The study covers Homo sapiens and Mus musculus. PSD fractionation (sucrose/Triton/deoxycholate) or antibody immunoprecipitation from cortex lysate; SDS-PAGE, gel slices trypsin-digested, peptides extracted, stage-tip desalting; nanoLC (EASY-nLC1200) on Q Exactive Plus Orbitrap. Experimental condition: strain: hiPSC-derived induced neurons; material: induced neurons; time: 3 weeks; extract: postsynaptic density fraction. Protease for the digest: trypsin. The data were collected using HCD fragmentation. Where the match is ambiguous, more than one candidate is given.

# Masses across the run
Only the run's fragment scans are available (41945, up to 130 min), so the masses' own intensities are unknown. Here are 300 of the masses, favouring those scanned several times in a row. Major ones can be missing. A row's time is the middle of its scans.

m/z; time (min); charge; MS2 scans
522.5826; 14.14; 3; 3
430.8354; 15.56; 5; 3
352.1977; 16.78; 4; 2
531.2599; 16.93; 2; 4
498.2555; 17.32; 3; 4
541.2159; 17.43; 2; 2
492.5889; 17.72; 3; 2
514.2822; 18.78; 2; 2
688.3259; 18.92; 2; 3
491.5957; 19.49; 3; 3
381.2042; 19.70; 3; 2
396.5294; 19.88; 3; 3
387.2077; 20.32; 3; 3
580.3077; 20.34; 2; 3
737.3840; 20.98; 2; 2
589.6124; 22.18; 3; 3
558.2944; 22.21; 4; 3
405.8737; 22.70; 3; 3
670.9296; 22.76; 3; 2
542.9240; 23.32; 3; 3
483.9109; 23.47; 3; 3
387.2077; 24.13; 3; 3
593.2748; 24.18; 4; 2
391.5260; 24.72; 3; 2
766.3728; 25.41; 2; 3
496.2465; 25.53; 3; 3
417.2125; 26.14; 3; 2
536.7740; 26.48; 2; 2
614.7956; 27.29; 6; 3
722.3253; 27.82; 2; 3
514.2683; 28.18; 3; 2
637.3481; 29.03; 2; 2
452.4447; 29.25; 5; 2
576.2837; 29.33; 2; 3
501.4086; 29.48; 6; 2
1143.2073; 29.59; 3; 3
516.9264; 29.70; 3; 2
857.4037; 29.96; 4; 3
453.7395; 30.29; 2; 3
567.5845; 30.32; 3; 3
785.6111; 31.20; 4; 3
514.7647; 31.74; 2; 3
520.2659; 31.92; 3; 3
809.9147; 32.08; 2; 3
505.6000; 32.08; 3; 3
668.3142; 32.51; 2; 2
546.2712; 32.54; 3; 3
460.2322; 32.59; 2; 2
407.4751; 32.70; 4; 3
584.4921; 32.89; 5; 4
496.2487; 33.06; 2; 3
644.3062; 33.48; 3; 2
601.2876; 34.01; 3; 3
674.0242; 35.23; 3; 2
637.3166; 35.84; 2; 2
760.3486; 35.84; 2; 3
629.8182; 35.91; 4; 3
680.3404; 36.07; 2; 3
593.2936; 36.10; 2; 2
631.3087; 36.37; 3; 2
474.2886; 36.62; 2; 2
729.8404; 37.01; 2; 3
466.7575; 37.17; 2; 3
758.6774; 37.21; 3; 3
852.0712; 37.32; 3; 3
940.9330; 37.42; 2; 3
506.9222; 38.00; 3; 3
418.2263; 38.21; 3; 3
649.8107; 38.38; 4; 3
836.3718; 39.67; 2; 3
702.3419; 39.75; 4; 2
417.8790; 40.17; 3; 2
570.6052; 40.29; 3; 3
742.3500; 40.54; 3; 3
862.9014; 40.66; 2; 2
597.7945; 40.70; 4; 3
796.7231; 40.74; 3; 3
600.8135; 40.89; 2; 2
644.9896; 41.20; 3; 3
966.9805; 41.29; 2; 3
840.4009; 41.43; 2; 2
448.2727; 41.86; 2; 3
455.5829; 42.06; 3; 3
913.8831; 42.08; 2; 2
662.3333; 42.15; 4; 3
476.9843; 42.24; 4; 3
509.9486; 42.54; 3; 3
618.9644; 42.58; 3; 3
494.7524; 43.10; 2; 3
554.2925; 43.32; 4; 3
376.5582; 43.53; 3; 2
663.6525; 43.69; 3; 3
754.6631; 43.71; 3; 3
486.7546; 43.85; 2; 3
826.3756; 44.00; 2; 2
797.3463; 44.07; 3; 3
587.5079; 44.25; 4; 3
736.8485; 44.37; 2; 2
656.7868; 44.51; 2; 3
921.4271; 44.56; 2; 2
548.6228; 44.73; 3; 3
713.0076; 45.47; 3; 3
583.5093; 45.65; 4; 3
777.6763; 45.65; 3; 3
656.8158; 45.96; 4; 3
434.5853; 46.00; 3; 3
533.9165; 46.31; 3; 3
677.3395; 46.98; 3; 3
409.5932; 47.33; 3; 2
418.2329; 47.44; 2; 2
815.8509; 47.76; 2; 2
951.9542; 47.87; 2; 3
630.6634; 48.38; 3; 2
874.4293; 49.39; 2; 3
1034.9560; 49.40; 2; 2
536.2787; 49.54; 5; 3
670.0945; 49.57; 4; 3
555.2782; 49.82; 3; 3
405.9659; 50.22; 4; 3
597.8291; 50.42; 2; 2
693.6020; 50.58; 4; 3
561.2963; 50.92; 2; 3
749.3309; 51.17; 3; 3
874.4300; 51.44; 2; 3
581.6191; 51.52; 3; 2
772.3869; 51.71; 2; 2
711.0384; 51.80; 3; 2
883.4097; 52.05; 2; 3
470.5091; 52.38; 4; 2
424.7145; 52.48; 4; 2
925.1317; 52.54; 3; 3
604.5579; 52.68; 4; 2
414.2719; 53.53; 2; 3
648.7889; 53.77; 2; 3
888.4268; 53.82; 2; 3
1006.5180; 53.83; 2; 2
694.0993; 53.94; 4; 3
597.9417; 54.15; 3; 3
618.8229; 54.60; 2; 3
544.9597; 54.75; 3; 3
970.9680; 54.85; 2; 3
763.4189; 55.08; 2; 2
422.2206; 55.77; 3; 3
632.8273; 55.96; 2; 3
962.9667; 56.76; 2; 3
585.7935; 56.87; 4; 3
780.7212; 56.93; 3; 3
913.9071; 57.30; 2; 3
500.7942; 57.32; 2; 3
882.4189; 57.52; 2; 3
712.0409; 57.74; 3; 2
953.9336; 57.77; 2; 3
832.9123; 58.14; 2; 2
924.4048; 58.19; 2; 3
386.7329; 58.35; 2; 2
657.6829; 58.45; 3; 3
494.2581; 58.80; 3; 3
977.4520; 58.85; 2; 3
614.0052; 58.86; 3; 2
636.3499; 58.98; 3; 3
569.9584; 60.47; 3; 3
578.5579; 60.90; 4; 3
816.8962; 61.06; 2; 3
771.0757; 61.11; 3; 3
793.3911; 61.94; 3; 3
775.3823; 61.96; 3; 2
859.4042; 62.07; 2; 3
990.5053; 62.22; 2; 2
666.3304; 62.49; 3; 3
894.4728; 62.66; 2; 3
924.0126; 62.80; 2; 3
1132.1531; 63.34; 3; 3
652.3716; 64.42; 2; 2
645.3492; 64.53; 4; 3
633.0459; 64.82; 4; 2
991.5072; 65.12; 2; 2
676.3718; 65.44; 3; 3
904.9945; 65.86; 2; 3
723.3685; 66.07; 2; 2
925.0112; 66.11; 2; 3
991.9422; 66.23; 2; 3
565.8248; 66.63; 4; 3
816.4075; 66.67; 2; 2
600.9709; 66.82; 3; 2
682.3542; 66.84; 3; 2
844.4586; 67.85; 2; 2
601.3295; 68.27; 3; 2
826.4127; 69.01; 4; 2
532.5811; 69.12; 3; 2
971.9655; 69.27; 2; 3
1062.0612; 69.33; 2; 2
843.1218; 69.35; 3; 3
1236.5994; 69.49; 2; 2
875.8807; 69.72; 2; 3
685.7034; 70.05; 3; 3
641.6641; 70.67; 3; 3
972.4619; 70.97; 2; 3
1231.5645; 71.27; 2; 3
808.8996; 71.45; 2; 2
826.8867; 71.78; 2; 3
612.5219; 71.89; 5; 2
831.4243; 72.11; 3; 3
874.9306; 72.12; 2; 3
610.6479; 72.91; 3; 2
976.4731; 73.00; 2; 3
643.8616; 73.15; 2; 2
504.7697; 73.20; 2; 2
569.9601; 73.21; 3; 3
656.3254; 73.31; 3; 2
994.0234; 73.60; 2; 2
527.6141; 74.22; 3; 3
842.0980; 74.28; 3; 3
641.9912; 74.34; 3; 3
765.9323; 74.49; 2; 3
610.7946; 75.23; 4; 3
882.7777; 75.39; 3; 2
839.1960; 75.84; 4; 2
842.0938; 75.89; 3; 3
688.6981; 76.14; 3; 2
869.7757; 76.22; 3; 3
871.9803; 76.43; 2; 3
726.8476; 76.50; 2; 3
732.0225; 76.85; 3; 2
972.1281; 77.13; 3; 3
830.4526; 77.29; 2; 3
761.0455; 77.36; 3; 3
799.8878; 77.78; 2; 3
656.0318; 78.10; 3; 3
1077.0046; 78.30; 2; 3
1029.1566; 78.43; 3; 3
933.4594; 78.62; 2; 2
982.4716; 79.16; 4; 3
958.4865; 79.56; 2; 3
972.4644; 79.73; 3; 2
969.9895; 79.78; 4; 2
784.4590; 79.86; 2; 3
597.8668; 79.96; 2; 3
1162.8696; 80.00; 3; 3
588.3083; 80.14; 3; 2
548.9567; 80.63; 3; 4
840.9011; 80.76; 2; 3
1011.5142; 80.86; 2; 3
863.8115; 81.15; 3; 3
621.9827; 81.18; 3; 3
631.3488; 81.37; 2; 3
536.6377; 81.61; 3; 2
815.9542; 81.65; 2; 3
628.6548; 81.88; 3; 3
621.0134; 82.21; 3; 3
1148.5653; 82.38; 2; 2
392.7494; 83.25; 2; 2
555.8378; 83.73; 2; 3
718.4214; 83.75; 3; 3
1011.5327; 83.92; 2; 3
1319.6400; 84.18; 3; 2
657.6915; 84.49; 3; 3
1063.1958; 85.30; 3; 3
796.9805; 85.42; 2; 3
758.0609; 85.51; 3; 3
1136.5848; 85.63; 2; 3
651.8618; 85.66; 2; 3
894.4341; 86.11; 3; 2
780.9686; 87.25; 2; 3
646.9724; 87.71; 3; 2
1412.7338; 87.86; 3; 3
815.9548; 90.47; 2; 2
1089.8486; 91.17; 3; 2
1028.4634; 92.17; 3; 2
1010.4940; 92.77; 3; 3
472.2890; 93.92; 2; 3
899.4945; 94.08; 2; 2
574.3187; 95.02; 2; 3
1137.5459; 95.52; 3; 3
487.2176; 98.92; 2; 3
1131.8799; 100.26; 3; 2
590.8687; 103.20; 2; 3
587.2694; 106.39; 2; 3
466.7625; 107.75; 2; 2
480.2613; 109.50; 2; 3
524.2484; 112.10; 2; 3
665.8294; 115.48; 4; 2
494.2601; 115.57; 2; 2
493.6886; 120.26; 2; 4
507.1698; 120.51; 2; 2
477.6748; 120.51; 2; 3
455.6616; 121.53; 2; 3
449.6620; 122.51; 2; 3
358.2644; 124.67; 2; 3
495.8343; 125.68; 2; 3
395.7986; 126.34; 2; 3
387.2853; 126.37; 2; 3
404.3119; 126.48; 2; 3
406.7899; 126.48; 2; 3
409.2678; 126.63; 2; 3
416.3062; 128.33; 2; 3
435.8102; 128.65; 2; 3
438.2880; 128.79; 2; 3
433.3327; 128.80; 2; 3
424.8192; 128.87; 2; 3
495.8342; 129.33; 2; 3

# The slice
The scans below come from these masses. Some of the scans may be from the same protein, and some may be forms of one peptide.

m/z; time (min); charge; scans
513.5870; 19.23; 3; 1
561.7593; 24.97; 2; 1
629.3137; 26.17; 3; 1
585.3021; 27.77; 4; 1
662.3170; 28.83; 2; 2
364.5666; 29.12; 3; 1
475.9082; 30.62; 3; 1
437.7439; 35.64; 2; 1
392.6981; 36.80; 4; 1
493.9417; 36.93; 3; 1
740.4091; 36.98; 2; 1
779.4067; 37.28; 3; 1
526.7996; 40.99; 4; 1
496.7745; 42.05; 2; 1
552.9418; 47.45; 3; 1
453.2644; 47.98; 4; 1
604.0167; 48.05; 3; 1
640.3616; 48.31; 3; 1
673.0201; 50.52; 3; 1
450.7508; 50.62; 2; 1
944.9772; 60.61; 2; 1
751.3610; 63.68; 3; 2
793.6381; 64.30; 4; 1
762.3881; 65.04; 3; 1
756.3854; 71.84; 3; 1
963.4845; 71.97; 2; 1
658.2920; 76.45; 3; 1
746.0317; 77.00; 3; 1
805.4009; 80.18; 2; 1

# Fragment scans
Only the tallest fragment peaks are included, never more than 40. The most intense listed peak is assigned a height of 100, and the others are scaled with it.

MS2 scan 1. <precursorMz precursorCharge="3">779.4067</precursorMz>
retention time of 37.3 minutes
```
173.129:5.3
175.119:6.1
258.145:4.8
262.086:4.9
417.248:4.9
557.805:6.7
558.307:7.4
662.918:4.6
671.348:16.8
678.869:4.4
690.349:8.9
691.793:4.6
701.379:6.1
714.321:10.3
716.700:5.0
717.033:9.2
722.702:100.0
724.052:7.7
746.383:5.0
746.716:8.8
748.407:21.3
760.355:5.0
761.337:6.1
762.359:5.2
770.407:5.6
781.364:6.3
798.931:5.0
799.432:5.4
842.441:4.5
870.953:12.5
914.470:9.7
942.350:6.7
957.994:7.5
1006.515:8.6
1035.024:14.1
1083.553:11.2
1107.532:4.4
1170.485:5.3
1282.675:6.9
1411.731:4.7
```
Annotated peaks:
y1	175.119
y11++	557.805
y11++ isotope	558.307
y22+++	690.349
y23+++	722.702
y24+++	746.383
y24+++ isotope	746.716
y15++	748.407
y16++	798.931
y16++ isotope	799.432
y17++	842.441
y18++	870.953
y19++	914.470
y20++	957.994
y21++	1006.515
y22++	1035.024
y23++	1083.553
Proposed peptides: {"VAPGPSSGSTPGQVPGSSALSSPRR": "very likely, 90%"}
Source protein: Neuron navigator 1 (NAV1, Q8NEY1)

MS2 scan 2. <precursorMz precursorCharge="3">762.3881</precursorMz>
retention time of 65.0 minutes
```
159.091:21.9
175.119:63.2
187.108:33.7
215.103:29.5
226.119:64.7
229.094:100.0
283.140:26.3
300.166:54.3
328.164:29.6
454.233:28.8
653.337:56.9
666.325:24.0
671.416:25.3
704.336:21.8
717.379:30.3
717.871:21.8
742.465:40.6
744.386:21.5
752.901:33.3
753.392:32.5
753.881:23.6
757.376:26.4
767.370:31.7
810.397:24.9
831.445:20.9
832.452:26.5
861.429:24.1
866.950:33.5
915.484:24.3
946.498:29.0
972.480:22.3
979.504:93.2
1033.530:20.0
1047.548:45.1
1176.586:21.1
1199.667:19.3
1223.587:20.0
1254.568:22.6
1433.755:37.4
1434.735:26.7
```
Annotated peaks:
y1	175.119
b3	229.094
a4	300.166
b4	328.164
int. PQLD	454.233
y6	717.379
y14-NH3++	744.386
y14++	752.901
y7-NH3	757.376
y15++	810.397
y8	861.429
y16++	866.950
y18++	979.504
y11	1223.587
y13	1433.755
Proposed peptides: {"GGNVPQLDAPISQFSGLKDADR": "very likely, 90%"}
Source protein: Calcium-dependent secretion activator 1 (Cadps, Q80TJ1, Mus musculus)

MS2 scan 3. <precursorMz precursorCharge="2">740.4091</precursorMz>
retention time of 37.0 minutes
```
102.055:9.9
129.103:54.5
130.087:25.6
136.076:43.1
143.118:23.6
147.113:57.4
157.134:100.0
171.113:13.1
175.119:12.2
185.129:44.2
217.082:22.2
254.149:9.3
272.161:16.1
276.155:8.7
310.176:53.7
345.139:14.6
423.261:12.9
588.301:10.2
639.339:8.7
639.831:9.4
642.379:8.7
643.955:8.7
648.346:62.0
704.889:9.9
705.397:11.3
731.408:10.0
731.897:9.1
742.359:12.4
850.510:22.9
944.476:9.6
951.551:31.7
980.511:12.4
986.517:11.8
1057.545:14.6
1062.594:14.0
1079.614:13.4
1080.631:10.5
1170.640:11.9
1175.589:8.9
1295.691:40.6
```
Annotated peaks:
imm(E)	102.055
y1-H2O	129.103
y1-NH3	130.087
imm(Y)	136.076
y1	147.113
a2	157.134
b2	185.129
int. SE	217.082
b3-H2O	254.149
b3	272.161
y2	310.176
int. SEQ	345.139
y3	423.261
y11-H2O++	639.339
y11-NH3++	639.831
y11++	648.346
y12++	704.889
parent-H2O++	731.408
parent-NH3++	731.897
y7	850.510
b9	944.476
y8	951.551
b10	1057.545
y9-NH3	1062.594
y9	1079.614
b11	1170.640
y11	1295.691
Proposed peptides: {"AISEQTGKELLYK": "near certain, 99%"}
Source protein: ATP-citrate synthase (ACLY, P53396)

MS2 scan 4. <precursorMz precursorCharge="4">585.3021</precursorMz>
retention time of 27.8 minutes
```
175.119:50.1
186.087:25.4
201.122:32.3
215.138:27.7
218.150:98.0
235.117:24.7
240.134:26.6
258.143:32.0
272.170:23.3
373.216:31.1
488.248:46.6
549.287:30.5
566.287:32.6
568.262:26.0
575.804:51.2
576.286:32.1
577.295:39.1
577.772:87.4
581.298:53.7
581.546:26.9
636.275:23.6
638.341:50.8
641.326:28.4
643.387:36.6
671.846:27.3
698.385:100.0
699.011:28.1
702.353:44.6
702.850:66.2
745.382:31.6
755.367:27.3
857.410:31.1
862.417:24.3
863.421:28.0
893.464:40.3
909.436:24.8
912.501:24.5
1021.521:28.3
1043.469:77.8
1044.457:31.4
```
Annotated peaks:
y1	175.119
b2	186.087
y2	272.170
y3	373.216
y4	488.248
y6	698.385
b13-H2O++	755.367
y8	912.501
Proposed peptides: {"ANYEQSKKDPHQTLPLDTPR": "very likely, 90%"}
Source protein: Pleckstrin homology domain-containing family A member 6 (PLEKHA6, Q9Y2H5)

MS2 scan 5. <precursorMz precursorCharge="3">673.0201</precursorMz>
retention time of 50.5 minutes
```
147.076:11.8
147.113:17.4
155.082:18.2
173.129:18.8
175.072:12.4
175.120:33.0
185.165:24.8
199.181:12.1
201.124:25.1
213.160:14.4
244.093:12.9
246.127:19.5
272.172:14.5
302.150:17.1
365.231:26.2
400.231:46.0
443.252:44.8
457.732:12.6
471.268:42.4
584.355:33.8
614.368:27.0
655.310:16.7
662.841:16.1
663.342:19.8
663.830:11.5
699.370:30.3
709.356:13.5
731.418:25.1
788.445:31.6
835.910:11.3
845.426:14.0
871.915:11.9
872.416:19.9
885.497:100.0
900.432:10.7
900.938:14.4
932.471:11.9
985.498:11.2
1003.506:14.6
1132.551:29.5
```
Annotated peaks:
int. PG	155.082
int. SL-CO	173.129
y1	175.120
int. SL	201.124
int. PGF	302.150
y4	400.231
y9++	443.252
b9-H2O++	457.732
y5	471.268
y6	584.355
y7	731.418
y8	788.445
y9	885.497
b9	932.471
b10-H2O	985.498
b10	1003.506
b11	1132.551
Proposed peptides: {"KTSLDVSNSAEPGFLAPGAR": "near certain, 99%"}
Source protein: Neuron navigator 1 (NAV1, Q8NEY1)

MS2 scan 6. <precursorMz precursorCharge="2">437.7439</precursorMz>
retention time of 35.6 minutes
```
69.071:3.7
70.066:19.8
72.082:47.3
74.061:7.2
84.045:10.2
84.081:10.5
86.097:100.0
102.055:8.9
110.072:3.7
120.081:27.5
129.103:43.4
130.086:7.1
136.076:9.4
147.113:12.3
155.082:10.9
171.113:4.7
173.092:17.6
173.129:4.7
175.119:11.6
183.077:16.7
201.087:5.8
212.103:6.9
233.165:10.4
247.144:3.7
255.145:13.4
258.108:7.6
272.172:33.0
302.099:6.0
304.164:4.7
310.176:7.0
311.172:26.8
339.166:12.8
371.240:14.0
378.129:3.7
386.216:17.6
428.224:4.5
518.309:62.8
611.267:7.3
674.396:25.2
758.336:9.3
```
Annotated peaks:
imm(P)	70.066
imm(V)	72.082
imm(E-H2O)	84.045
a1	102.055
imm(F)	120.081
a2	173.092
y1	175.119
b2-H2O	183.077
b2	201.087
int. VF	247.144
y2-NH3	255.145
b3	258.108
y2	272.172
int. GVF	304.164
b4-H2O	339.166
y3	371.240
y4	518.309
y6	674.396
Proposed peptides: {"EAGVFVPR": "near certain, 99%"}
Source protein: ATP-citrate synthase (ACLY, P53396)

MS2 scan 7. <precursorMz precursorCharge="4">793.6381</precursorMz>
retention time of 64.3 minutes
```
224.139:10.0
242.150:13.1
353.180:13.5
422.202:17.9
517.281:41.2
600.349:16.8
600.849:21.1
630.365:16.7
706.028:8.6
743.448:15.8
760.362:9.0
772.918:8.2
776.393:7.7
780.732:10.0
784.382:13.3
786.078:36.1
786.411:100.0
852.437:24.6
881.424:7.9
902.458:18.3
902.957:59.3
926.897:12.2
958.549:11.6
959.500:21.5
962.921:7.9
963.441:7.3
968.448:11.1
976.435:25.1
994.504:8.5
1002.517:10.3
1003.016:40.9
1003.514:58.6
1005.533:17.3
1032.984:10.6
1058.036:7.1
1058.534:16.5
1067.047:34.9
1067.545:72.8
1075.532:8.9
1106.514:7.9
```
Annotated peaks:
y4	517.281
y5	630.365
y6	743.448
b15++	926.897
y8	958.549
b16++	976.435
b17++	1032.984
y18++	1075.532
b18++	1106.514
Proposed peptides: {"VKEFC[Carbamidomethyl]ENLSADC[Carbamidomethyl]RENVIM[Oxidation]SQILPC[Carbamidomethyl]IK via the M+2 peak": "very likely, 90%"}
Source protein: Serine/threonine-protein phosphatase 2A 65 kDa regulatory subunit A alpha isoform (PPP2R1A, P30153)

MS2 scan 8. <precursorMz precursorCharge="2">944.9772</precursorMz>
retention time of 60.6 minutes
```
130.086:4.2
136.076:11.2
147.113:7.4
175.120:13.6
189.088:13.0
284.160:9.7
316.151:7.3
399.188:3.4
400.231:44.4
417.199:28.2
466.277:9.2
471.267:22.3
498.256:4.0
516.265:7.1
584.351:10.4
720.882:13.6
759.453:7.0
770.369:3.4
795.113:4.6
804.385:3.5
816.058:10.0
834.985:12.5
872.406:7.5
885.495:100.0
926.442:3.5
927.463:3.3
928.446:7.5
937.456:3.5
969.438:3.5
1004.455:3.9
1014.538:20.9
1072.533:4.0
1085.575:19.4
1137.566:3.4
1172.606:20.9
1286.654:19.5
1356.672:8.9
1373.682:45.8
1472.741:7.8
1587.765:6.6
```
Relative to scan 5, the neutral mass is about 128.10 Da lighter. The peaks in common include that scan's y1, y4, y5, y6 and y9. Moved by the same mass: that scan's b9 to 804.385 (b8 here), b11 to 1004.455 (b10 here).
Annotated peaks:
y1	175.120
b2	189.088
b3-H2O	284.160
int. SLD	316.151
b4-H2O	399.188
y4	400.231
b4	417.199
y5	471.267
b5-H2O	498.256
b5	516.265
y6	584.351
b8	804.385
y9	885.495
b10	1004.455
y10	1014.538
y11	1085.575
y12	1172.606
y13	1286.654
y14-NH3	1356.672
y14	1373.682
y15	1472.741
y16	1587.765
Proposed peptides: {"TSLDVSNSAEPGFLAPGAR": "near certain, 99%"}
Source protein: Neuron navigator 1 (NAV1, Q8NEY1)

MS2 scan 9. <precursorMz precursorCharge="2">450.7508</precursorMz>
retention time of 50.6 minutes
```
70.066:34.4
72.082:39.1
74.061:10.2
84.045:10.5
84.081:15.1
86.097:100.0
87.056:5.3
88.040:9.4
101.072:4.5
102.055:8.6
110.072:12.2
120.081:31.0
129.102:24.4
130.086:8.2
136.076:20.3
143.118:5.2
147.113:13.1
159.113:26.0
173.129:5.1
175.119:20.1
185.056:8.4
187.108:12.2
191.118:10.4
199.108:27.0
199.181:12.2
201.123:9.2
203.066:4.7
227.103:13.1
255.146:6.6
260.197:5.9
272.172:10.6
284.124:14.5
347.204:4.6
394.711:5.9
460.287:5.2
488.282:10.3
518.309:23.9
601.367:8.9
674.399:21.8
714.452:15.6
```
Compared with scan 6, this peptide measures about 26.01 Da heavier. Recurring here: that scan's y1, y2, y4 and y6. Shifted by that mass: scan 6's b2 to 227.103, b3 to 284.124.
Annotated peaks:
imm(P)	70.066
imm(V)	72.082
imm(E-H2O)	84.045
imm(E)	102.055
imm(F)	120.081
y1	175.119
a2	199.108
b2	227.103
y2-NH3	255.146
y2	272.172
b3	284.124
y4	518.309
y6	674.399
Proposed peptides: {"[Delta:H(2)C(2)]-EAGVFVPR": "very likely, 85%"}
Source protein: ATP-citrate synthase (ACLY, P53396)

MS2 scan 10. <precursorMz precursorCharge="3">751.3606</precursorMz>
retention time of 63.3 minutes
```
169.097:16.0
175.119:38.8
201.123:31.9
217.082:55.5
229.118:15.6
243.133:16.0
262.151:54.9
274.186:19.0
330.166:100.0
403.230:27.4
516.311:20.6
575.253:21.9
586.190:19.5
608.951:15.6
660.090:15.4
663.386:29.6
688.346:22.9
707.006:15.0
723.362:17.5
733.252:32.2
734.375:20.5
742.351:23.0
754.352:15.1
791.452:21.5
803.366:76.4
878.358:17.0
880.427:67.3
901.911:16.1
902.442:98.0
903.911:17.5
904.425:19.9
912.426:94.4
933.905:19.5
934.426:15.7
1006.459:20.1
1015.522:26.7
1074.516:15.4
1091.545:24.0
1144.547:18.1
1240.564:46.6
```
Annotated peaks:
y1	175.119
b2	217.082
y2	274.186
b3	330.166
y3	403.230
y7	878.358
y15-CH4SO++	880.427
y15-NH3++	903.911
y15++	912.426
y8	1006.459
Proposed peptides: {"TDLVPAFQNLM[Oxidation]KDC[Carbamidomethyl]EAEVR": "very likely, 90%"}
Source protein: Serine/threonine-protein phosphatase 2A 65 kDa regulatory subunit A alpha isoform (PPP2R1A, P30153)

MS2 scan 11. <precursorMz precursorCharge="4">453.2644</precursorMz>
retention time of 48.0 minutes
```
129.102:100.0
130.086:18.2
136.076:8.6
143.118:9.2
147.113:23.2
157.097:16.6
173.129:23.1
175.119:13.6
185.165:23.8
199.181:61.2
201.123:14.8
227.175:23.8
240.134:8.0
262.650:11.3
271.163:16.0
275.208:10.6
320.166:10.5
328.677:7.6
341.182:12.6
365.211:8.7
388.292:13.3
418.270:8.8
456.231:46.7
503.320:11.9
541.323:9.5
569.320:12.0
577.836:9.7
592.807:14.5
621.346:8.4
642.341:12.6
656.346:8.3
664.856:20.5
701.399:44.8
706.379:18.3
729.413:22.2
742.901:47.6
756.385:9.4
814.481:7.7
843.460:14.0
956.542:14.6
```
Annotated peaks:
y1-H2O	129.102
y1-NH3	130.086
y1	147.113
a2	199.181
b2	227.175
y2	275.208
y6++	365.211
y3	388.292
y4	503.320
y11-NH3++	656.346
y11++	664.856
y6	729.413
y13++	742.901
y7	843.460
y8	956.542
Proposed peptides: {"LLVGVDEKLNPEDIKK": "near certain, 99%"}
Source protein: ATP-citrate synthase (ACLY, P53396)

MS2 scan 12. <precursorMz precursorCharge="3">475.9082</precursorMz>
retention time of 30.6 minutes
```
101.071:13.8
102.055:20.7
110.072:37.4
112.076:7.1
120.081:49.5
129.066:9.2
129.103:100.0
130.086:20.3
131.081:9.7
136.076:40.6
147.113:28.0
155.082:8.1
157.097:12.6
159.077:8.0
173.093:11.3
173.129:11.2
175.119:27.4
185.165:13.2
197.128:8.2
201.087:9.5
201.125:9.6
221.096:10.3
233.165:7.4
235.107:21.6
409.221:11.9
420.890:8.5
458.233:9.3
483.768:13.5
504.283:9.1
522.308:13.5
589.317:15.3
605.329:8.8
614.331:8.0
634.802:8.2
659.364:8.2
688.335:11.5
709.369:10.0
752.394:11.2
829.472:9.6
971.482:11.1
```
Annotated peaks:
imm(H)	110.072
imm(F)	120.081
y1	175.119
a2	221.096
y3	409.221
y8++	483.768
y4	522.308
y10++	589.317
y5	659.364
y7	829.472
Proposed peptides: {"M[Oxidation]TPNHGLHLSFR": "near certain, 99%"}
Source protein: Neuron navigator 1 (NAV1, Q8NEY1)

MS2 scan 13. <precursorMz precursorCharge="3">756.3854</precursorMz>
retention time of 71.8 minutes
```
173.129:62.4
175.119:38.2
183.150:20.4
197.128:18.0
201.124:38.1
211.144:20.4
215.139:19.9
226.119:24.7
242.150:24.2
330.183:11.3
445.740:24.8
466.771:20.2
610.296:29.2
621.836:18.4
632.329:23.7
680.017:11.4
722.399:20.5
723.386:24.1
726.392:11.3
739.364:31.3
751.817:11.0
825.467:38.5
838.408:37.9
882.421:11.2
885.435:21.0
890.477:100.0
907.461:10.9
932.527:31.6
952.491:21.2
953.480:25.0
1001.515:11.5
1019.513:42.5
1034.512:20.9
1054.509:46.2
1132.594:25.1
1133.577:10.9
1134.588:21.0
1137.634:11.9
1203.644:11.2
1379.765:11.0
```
Annotated peaks:
a2	173.129
b2	201.124
y8++	466.771
b6	632.329
y6	722.399
b9-H2O	885.435
y8	932.527
y10	1134.588
Proposed peptides: {"TVKDSTPSSLDSDPLMAM[Oxidation]LLK via the M+2 peak": "toss-up, 55%", "TVKDSTPSSLDSDPLM[Oxidation]AMLLK via the M+2 peak": "long shot, 30%"}
Positional isomers that this scan does not fully resolve.
Source protein: Neuron navigator 1 (NAV1, Q8NEY1)

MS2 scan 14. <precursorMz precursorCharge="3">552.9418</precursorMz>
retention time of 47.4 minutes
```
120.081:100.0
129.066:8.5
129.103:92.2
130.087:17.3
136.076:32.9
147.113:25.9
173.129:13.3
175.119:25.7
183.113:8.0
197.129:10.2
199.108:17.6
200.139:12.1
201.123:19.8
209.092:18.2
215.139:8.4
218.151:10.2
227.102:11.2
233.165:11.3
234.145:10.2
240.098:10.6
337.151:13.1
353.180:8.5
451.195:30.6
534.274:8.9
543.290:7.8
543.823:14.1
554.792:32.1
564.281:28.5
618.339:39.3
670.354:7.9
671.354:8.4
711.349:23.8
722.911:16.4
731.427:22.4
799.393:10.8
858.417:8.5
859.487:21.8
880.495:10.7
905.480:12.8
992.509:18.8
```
Annotated peaks:
imm(F)	120.081
y1-H2O	129.103
y1-NH3	130.087
y1	147.113
b4-NH3++	199.108
y2	234.145
y4	451.195
y5	564.281
b6	670.354
y6	711.349
b7	799.393
y7	858.417
Proposed peptides: {"GDLKQQEFFLGC[Carbamidomethyl]SK": "near certain, 99%"}
Source protein: Neuron navigator 1 (NAV1, Q8NEY1)

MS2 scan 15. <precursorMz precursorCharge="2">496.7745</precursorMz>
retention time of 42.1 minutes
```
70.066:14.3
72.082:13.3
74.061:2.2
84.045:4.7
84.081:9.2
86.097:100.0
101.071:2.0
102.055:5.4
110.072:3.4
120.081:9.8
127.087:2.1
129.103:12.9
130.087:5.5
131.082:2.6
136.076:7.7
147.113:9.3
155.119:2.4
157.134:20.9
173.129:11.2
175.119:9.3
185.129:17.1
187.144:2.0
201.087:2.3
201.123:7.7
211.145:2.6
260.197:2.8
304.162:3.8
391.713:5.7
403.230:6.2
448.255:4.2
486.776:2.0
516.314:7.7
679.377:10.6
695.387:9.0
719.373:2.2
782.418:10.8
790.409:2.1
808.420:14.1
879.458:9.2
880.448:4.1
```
Annotated peaks:
imm(V)	72.082
imm(E-H2O)	84.045
imm(L/I)	86.097
imm(E)	102.055
imm(Y)	136.076
a2	157.134
y1	175.119
b2	185.129
int. AE	201.087
y2	304.162
y3	403.230
y4	516.314
y5	679.377
y6-H2O	790.409
y6	808.420
y7	879.458
Proposed peptides: {"LAEYLVER": "near certain, 99%"}
Source protein: Neuron navigator 1 (NAV1, Q8NEY1)

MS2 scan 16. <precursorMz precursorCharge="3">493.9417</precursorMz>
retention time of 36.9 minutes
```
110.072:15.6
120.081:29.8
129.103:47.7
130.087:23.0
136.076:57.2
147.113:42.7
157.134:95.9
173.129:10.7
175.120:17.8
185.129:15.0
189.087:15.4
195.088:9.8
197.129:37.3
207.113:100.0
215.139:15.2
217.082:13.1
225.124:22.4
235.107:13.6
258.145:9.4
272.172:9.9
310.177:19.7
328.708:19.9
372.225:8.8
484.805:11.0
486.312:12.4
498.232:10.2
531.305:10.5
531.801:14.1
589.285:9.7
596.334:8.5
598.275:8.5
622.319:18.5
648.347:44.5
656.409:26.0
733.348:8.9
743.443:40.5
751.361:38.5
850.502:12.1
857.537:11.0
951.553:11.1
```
The same neutral mass as scan 3, at another charge and at about the same time. Shared peaks include that scan's b2, y1, y2, y7, y8 and y11++.
Annotated peaks:
y1-H2O	129.103
y1-NH3	130.087
imm(Y)	136.076
y1	147.113
a2	157.134
b2	185.129
y2	310.177
y9-H2O++	531.305
y9-NH3++	531.801
y11++	648.347
y7	850.502
y8	951.553
Proposed peptides: {"AISEQTGKELLYK": "very likely, 90%"}
Source protein: ATP-citrate synthase (ACLY, P53396)

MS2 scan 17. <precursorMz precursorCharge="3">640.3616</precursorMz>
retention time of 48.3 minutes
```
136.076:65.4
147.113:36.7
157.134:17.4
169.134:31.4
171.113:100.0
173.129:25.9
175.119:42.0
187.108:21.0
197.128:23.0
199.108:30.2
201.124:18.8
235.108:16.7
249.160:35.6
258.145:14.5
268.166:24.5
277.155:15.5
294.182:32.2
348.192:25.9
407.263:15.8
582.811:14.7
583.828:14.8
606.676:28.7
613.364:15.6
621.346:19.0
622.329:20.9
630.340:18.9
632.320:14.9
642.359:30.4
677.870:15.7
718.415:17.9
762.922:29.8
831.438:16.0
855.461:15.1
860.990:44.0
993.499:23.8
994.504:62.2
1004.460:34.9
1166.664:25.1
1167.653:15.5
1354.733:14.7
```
Annotated peaks:
y1	147.113
a2	171.113
b2	199.108
y4-NH3++	201.124
a3	268.166
int. PPV	294.182
y11++	583.828
y18+++	606.676
y13++	677.870
y7	718.415
y15++	762.922
y8	855.461
y17++	860.990
y11	1166.664
y13	1354.733
Proposed peptides: {"TPPVAVTSPITHTAQSALK": "very likely, 90%"}
Source protein: Neuron navigator 1 (NAV1, Q8NEY1)

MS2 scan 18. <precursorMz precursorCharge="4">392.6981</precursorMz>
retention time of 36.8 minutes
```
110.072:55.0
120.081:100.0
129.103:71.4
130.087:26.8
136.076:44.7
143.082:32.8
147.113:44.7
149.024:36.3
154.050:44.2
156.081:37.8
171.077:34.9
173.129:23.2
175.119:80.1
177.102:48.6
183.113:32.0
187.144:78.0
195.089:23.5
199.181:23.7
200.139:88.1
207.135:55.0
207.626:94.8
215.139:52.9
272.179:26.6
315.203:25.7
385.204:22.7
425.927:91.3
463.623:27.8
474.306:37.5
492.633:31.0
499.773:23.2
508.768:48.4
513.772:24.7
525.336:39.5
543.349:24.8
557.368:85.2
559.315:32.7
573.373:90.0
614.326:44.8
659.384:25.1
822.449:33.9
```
Annotated peaks:
imm(H)	110.072
imm(F)	120.081
imm(Y)	136.076
b2-CH4SO	171.077
y1	175.119
y3-NH3++	207.626
y8++	508.768
y5	659.384
y6	822.449
Proposed peptides: {"SM[Oxidation]GFIGHYLDQKR": "very likely, 90%"}
Source protein: ATP-citrate synthase (ACLY, P53396)

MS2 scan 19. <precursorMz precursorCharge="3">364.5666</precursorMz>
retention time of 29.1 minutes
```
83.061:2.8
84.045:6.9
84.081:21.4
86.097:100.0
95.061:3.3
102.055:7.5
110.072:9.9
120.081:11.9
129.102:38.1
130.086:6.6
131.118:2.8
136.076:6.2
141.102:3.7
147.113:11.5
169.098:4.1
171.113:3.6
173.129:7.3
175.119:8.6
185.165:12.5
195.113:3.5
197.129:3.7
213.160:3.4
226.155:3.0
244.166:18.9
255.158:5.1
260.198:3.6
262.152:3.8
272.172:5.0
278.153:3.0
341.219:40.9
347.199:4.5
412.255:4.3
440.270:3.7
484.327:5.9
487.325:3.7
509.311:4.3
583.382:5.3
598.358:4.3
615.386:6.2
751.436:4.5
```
Annotated peaks:
imm(E-H2O)	84.045
imm(K-NH3)	84.081
imm(L/I)	86.097
imm(E)	102.055
y1-H2O	129.102
y1-NH3	130.086
int. PA-CO	141.102
y1	147.113
int. PA	169.098
y3++	171.113
a2	185.165
int. PP	195.113
b2	213.160
y2-H2O	226.155
y2	244.166
y5++	255.158
y3	341.219
y4	412.255
y8++	440.270
y5	509.311
b5	583.382
y7	751.436
Proposed peptides: {"LVKLEPAPPK": "near certain, 99%"}
Source protein: Receptor-type tyrosine-protein phosphatase O (PTPRO, Q16827)

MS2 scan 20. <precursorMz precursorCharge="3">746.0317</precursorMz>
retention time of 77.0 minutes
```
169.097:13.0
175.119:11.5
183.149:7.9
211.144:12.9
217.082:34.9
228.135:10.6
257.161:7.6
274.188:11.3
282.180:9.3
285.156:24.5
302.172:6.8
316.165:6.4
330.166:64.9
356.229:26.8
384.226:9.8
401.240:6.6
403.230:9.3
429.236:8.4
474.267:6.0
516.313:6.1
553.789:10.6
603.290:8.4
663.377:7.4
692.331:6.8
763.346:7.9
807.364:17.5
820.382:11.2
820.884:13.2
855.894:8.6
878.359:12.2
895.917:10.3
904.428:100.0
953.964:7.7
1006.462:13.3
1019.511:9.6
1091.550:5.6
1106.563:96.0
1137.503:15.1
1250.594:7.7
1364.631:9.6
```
Compared with scan 10, this peptide measures about 15.99 Da lighter. Shared peaks include scan 10's b2, b3, y1, y2, y3 and y8. Shifted by that mass, divided by the ion's charge: that scan's y15++ to 904.428.
Annotated peaks:
int. PA	169.097
y1	175.119
b2	217.082
y2-NH3	257.161
y2	274.188
a3	302.172
int. PAF	316.165
b3	330.166
a4	401.240
y3	403.230
b4	429.236
y4	474.267
y6	763.346
y13++	820.382
y13++ isotope	820.884
y14++	855.894
y15-NH3++	895.917
y15++	904.428
y16++	953.964
y8	1006.462
y9	1137.503
y10	1250.594
y11	1364.631
Proposed peptides: {"TDLVPAFQNLMKDC[Carbamidomethyl]EAEVR": "near certain, 99%"}
Source protein: Serine/threonine-protein phosphatase 2A 65 kDa regulatory subunit A alpha isoform (PPP2R1A, P30153)
Another precursor seems to contribute: GVAGVPAEFSIWTR, 2+, precursor 745.40. Ions: b3 228.135, b4 285.156, b5 384.226, y9 1106.563

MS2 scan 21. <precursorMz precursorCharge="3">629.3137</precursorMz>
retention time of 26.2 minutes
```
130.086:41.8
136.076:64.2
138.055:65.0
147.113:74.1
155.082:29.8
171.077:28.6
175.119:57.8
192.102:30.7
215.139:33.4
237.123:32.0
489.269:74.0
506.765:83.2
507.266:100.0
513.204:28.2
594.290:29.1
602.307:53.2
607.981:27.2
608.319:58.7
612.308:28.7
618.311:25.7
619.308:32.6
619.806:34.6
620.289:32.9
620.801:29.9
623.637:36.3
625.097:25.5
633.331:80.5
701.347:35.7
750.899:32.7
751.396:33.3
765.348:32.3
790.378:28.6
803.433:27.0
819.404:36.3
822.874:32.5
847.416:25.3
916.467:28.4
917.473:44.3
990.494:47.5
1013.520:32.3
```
Annotated peaks:
y1-NH3	130.086
imm(Y)	136.076
y1	147.113
y5	489.269
parent-CH4SO+++	607.981
parent-CH4SO+++ isotope	608.319
y6	618.311
y12++	619.308
y12++ isotope	619.806
parent-NH3+++	623.637
y7-CH4SO	701.347
y7	765.348
y15++	822.874
Proposed peptides: {"KLEYDSGSLKM[Oxidation]EPGTSK": "very likely, 90%"}
Source protein: Neuron navigator 1 (NAV1, Q8NEY1)

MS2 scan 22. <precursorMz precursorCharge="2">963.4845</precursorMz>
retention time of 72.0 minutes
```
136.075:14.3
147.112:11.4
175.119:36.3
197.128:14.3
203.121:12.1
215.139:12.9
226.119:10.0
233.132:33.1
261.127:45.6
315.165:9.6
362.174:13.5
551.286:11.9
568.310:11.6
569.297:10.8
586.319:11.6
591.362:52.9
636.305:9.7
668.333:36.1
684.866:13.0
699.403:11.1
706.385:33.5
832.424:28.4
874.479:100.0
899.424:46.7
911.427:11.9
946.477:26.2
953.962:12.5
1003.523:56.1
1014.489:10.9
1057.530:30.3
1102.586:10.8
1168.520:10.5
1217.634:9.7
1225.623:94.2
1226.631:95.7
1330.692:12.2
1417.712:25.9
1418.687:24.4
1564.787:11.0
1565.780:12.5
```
Annotated peaks:
y1	175.119
b2-CH4SO	197.128
int. LT	215.139
a2	233.132
b2	261.127
b3	362.174
y5	591.362
y6	706.385
y8	874.479
y9	1003.523
y10	1102.586
y12	1330.692
y13	1417.712
y14	1564.787
y14 isotope	1565.780
Proposed peptides: {"M[Oxidation]LTFSNNVEPAN[Deamidated]GFLVR": "very likely, 90%"}
Source protein: Neuron navigator 1 (NAV1, Q8NEY1)

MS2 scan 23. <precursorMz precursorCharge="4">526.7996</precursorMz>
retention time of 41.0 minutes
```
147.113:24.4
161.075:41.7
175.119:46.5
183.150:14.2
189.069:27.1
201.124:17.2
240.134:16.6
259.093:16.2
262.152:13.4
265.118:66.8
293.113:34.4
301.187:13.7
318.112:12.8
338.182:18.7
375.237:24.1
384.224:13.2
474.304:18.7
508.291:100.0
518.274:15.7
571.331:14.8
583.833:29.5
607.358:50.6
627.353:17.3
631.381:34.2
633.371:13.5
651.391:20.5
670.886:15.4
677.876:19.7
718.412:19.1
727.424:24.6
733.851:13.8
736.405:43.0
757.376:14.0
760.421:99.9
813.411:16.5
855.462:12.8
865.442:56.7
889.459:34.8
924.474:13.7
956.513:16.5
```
Compared with scan 17, this peptide measures about 185.11 Da heavier. Shared peaks include scan 17's y1, y7, y8, y11++ and y13++. Shifted by that mass: scan 17's b2 to 384.224 (b4 here).
Annotated peaks:
y1	147.113
y4-NH3++	201.124
b4	384.224
y11++	583.833
y12++	627.353
b7-H2O	633.371
b7	651.391
y13++	677.876
y7	718.412
y8	855.462
y9	956.513
Proposed peptides: {"GKTPPVAVTSPITHTAQSALK": "very likely, 90%"}
Source protein: Neuron navigator 1 (NAV1, Q8NEY1)

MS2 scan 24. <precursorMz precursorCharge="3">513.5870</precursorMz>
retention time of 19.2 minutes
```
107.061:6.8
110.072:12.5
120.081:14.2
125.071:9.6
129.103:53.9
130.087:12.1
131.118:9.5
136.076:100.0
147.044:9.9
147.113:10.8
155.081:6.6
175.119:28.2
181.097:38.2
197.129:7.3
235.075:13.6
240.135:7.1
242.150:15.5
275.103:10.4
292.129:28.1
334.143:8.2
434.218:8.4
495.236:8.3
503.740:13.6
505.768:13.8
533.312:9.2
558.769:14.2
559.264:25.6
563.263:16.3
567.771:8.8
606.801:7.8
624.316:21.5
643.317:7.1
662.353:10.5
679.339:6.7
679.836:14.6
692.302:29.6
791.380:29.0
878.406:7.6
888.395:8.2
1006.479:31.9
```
Annotated peaks:
imm(Y)	136.076
y1	175.119
int. QL	242.150
b2-NH3	275.103
b2	292.129
y8-NH3++	495.236
y8++	503.740
y4	533.312
y9-H2O++	558.769
y9-NH3++	559.264
y9++	567.771
y10++	624.316
y5	662.353
y11-H2O++	679.339
y11-NH3++	679.836
y6	791.380
y8	1006.479
Proposed peptides: {"YQLQSQEETKER": "near certain, 99%"}
Source protein: Neuron navigator 1 (NAV1, Q8NEY1)
Another precursor seems to contribute: M[Oxidation]SVEEVC[Carbamidomethyl]R, 2+, precursor 513.22. Ions: b2 235.075, b3 334.143, y3 434.218, y4 563.263, y5 692.302, y7 878.406

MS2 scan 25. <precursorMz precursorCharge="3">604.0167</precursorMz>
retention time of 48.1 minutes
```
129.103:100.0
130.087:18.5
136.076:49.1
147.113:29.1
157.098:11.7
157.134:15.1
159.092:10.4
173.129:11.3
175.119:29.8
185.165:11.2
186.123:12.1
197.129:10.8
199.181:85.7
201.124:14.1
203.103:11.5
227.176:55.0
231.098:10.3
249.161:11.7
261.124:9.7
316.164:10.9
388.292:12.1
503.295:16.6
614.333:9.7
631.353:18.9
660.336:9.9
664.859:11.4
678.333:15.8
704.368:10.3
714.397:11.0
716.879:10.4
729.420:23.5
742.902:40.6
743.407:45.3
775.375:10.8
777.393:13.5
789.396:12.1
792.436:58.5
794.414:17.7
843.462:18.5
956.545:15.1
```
The same neutral mass as scan 11, in a different charge state and at about the same time. Recurring here: that scan's b2, y1, y3, y6, y7, y8, y11++ and y13++.
Annotated peaks:
y1-H2O	129.103
y1-NH3	130.087
y1	147.113
int. VG	157.098
a2	199.181
b2	227.176
y3	388.292
y11++	664.859
y12++	714.397
y6	729.420
y13++	742.902
y13++ isotope	743.407
y14++	792.436
y7	843.462
y8	956.545
Proposed peptides: {"LLVGVDEKLNPEDIKK": "near certain, 99%"}
Source protein: ATP-citrate synthase (ACLY, P53396)

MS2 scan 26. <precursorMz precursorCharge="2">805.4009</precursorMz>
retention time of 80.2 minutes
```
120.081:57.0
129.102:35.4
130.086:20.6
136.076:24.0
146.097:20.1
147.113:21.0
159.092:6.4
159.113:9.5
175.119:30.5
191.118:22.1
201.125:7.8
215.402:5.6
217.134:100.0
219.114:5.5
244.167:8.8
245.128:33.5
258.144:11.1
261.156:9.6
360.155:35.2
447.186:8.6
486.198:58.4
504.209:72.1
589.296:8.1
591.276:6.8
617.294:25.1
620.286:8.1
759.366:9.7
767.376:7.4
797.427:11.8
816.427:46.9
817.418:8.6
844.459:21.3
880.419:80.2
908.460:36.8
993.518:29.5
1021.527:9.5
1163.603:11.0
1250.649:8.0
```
Annotated peaks:
imm(F)	120.081
y1-H2O	129.102
y1-NH3	130.086
y1	147.113
a2	217.134
b2	245.128
int. SGI	258.144
y2	261.156
b3	360.155
b4	447.186
b5-H2O	486.198
b5	504.209
a6	589.296
b6	617.294
y7-CH4SO	816.427
y7	880.419
y10	1163.603
y11	1250.649
Proposed peptides: {"[Delta:H(2)C(2)]-AFDSGIIPM[Oxidation]EFVNK": "very likely, 90%"}
Source protein: ATP-citrate synthase (ACLY, P53396)

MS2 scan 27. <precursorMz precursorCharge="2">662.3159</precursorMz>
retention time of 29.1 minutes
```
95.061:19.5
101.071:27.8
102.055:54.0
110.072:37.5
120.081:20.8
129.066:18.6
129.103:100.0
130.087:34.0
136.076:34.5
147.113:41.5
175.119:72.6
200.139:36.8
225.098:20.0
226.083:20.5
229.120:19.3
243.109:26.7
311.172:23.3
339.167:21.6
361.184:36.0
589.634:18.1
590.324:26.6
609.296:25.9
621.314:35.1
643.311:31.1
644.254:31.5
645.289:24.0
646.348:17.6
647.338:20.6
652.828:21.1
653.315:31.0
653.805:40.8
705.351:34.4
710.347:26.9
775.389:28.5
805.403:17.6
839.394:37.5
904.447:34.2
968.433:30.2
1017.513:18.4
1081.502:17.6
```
Annotated peaks:
a1	101.071
imm(E)	102.055
y1	175.119
b2-H2O	225.098
b2-NH3	226.083
b2	243.109
b3-NH3	339.167
y5	609.296
y6-CH4SO	646.348
parent-H2O++	653.315
parent-NH3++	653.805
y6	710.347
y7-CH4SO	775.389
y7	839.394
y8	968.433
y9-CH4SO	1017.513
y9	1081.502
Proposed peptides: {"QNLEETM[Oxidation]SSLR": "near certain, 99%"}
Source protein: Neuron navigator 1 (NAV1, Q8NEY1) (or a close relative)

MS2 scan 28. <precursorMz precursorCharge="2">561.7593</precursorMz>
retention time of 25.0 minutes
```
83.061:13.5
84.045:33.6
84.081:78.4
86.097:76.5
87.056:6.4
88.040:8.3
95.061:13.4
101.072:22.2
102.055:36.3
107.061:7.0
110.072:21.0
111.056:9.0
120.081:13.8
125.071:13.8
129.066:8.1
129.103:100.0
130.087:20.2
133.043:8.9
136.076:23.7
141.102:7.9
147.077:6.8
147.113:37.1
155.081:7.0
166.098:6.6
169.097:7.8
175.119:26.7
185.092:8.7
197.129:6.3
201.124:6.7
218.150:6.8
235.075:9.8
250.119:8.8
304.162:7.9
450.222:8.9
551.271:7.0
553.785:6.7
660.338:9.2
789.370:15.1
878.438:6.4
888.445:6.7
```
Annotated peaks:
imm(E-H2O)	84.045
imm(L/I)	86.097
imm(D)	88.040
imm(Q)	101.072
imm(E)	102.055
y1	175.119
b2	235.075
y5	660.338
y6	789.370
y7	888.445
Proposed peptides: {"M[Oxidation]SVEEQIDR": "near certain, 99%"}
Source protein: Pleckstrin homology domain-containing family A member 6 (PLEKHA6, Q9Y2H5)

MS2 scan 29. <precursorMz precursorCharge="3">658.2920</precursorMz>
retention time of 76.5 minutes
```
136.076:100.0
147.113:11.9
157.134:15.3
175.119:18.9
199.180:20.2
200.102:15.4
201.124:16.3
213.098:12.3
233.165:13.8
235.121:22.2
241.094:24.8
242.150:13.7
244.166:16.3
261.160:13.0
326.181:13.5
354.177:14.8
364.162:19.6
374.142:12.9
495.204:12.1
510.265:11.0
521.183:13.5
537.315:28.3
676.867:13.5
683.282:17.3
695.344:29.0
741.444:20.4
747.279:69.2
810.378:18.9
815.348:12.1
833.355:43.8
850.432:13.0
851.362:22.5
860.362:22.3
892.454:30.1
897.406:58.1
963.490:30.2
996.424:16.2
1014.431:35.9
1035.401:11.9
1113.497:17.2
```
Annotated peaks:
imm(Y)	136.076
int. IS	201.124
b2	235.121
int. PEH	364.162
y6++	374.142
y4	521.183
y6-CH4SO	683.282
y6	747.279
b7-H2O	833.355
b7	851.362
y7	860.362
b8-H2O	996.424
b8	1014.431
b9	1113.497
Proposed peptides: {"HPWDDISYVLPEHM[Oxidation]SM": "likely, 80%", "HPWDDISYVLPEHMSM[Oxidation]": "long shot, 10%"}
Positional isomers that this scan does not fully resolve.
Source protein: ATP-citrate synthase (ACLY, P53396)

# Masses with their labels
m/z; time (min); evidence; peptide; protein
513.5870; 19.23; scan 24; YQLQSQEETKER; NAV1
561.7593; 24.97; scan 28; M[Oxidation]SVEEQIDR; PLEKHA6
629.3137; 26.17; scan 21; KLEYDSGSLKM[Oxidation]EPGTSK; NAV1
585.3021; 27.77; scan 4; ANYEQSKKDPHQTLPLDTPR; PLEKHA6
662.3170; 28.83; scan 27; QNLEETM[Oxidation]SSLR; NAV1 (or a close relative)
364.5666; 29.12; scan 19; LVKLEPAPPK; PTPRO
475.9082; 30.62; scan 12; M[Oxidation]TPNHGLHLSFR; NAV1
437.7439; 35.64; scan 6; EAGVFVPR; ACLY
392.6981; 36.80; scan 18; SM[Oxidation]GFIGHYLDQKR; ACLY
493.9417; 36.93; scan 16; AISEQTGKELLYK; ACLY
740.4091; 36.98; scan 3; AISEQTGKELLYK; ACLY
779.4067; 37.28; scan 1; VAPGPSSGSTPGQVPGSSALSSPRR; NAV1
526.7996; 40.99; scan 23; GKTPPVAVTSPITHTAQSALK; NAV1
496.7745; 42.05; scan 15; LAEYLVER; NAV1
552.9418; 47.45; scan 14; GDLKQQEFFLGC[Carbamidomethyl]SK; NAV1
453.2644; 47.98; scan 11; LLVGVDEKLNPEDIKK; ACLY
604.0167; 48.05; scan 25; LLVGVDEKLNPEDIKK; ACLY
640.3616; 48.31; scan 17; TPPVAVTSPITHTAQSALK; NAV1
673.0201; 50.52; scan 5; KTSLDVSNSAEPGFLAPGAR; NAV1
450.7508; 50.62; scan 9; [Delta:H(2)C(2)]-EAGVFVPR; ACLY
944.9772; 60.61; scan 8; TSLDVSNSAEPGFLAPGAR; NAV1
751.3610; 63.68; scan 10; TDLVPAFQNLM[Oxidation]KDC[Carbamidomethyl]EAEVR; PPP2R1A
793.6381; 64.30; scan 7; VKEFC[Carbamidomethyl]ENLSADC[Carbamidomethyl]RENVIM[Oxidation]SQILPC[Carbamidomethyl]IK via the M+2 peak; PPP2R1A
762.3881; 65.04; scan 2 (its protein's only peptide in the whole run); GGNVPQLDAPISQFSGLKDADR; Cadps (rests on one peptide)
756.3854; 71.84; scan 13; TVKDSTPSSLDSDPLMAM[Oxidation]LLK via the M+2 peak (site uncertain); NAV1
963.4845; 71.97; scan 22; M[Oxidation]LTFSNNVEPAN[Deamidated]GFLVR; NAV1
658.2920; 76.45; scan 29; HPWDDISYVLPEHM[Oxidation]SM (site uncertain); ACLY
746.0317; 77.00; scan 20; TDLVPAFQNLMKDC[Carbamidomethyl]EAEVR; PPP2R1A
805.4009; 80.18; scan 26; [Delta:H(2)C(2)]-AFDSGIIPM[Oxidation]EFVNK; ACLY

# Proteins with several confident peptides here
- Scans 1, 5, 8, 12, 13, 14, 15, 17, 21, 22, 23, 24 and 27: 13 peptides of Neuron navigator 1 (NAV1, Q8NEY1). These scans cover residues 270-280, 483-499, 532-552, 646-665, 950-961, 1361-1385, 1435-1448, 1571-1578, 1664-1692 and 1832-1852 of its 1877 residues. 1 of the peptides could also come from a close relative.
- Scans 3, 6, 9, 11, 16, 18, 25, 26 and 29: 6 peptides of ATP-citrate synthase (ACLY, P53396). These scans cover residues 5-17, 152-167, 781-788, 949-962, 1066-1078 and 1086-1101 of its 1101 residues.
- Scans 4 and 28: 2 peptides of Pleckstrin homology domain-containing family A member 6 (PLEKHA6, Q9Y2H5). These scans cover residues 727-746 and 819-827 of its 1048 residues.
- Scans 7, 10 and 20: 2 peptides of Serine/threonine-protein phosphatase 2A 65 kDa regulatory subunit A alpha isoform (PPP2R1A, P30153). These scans cover residues 281-299 and 306-331 of its 589 residues.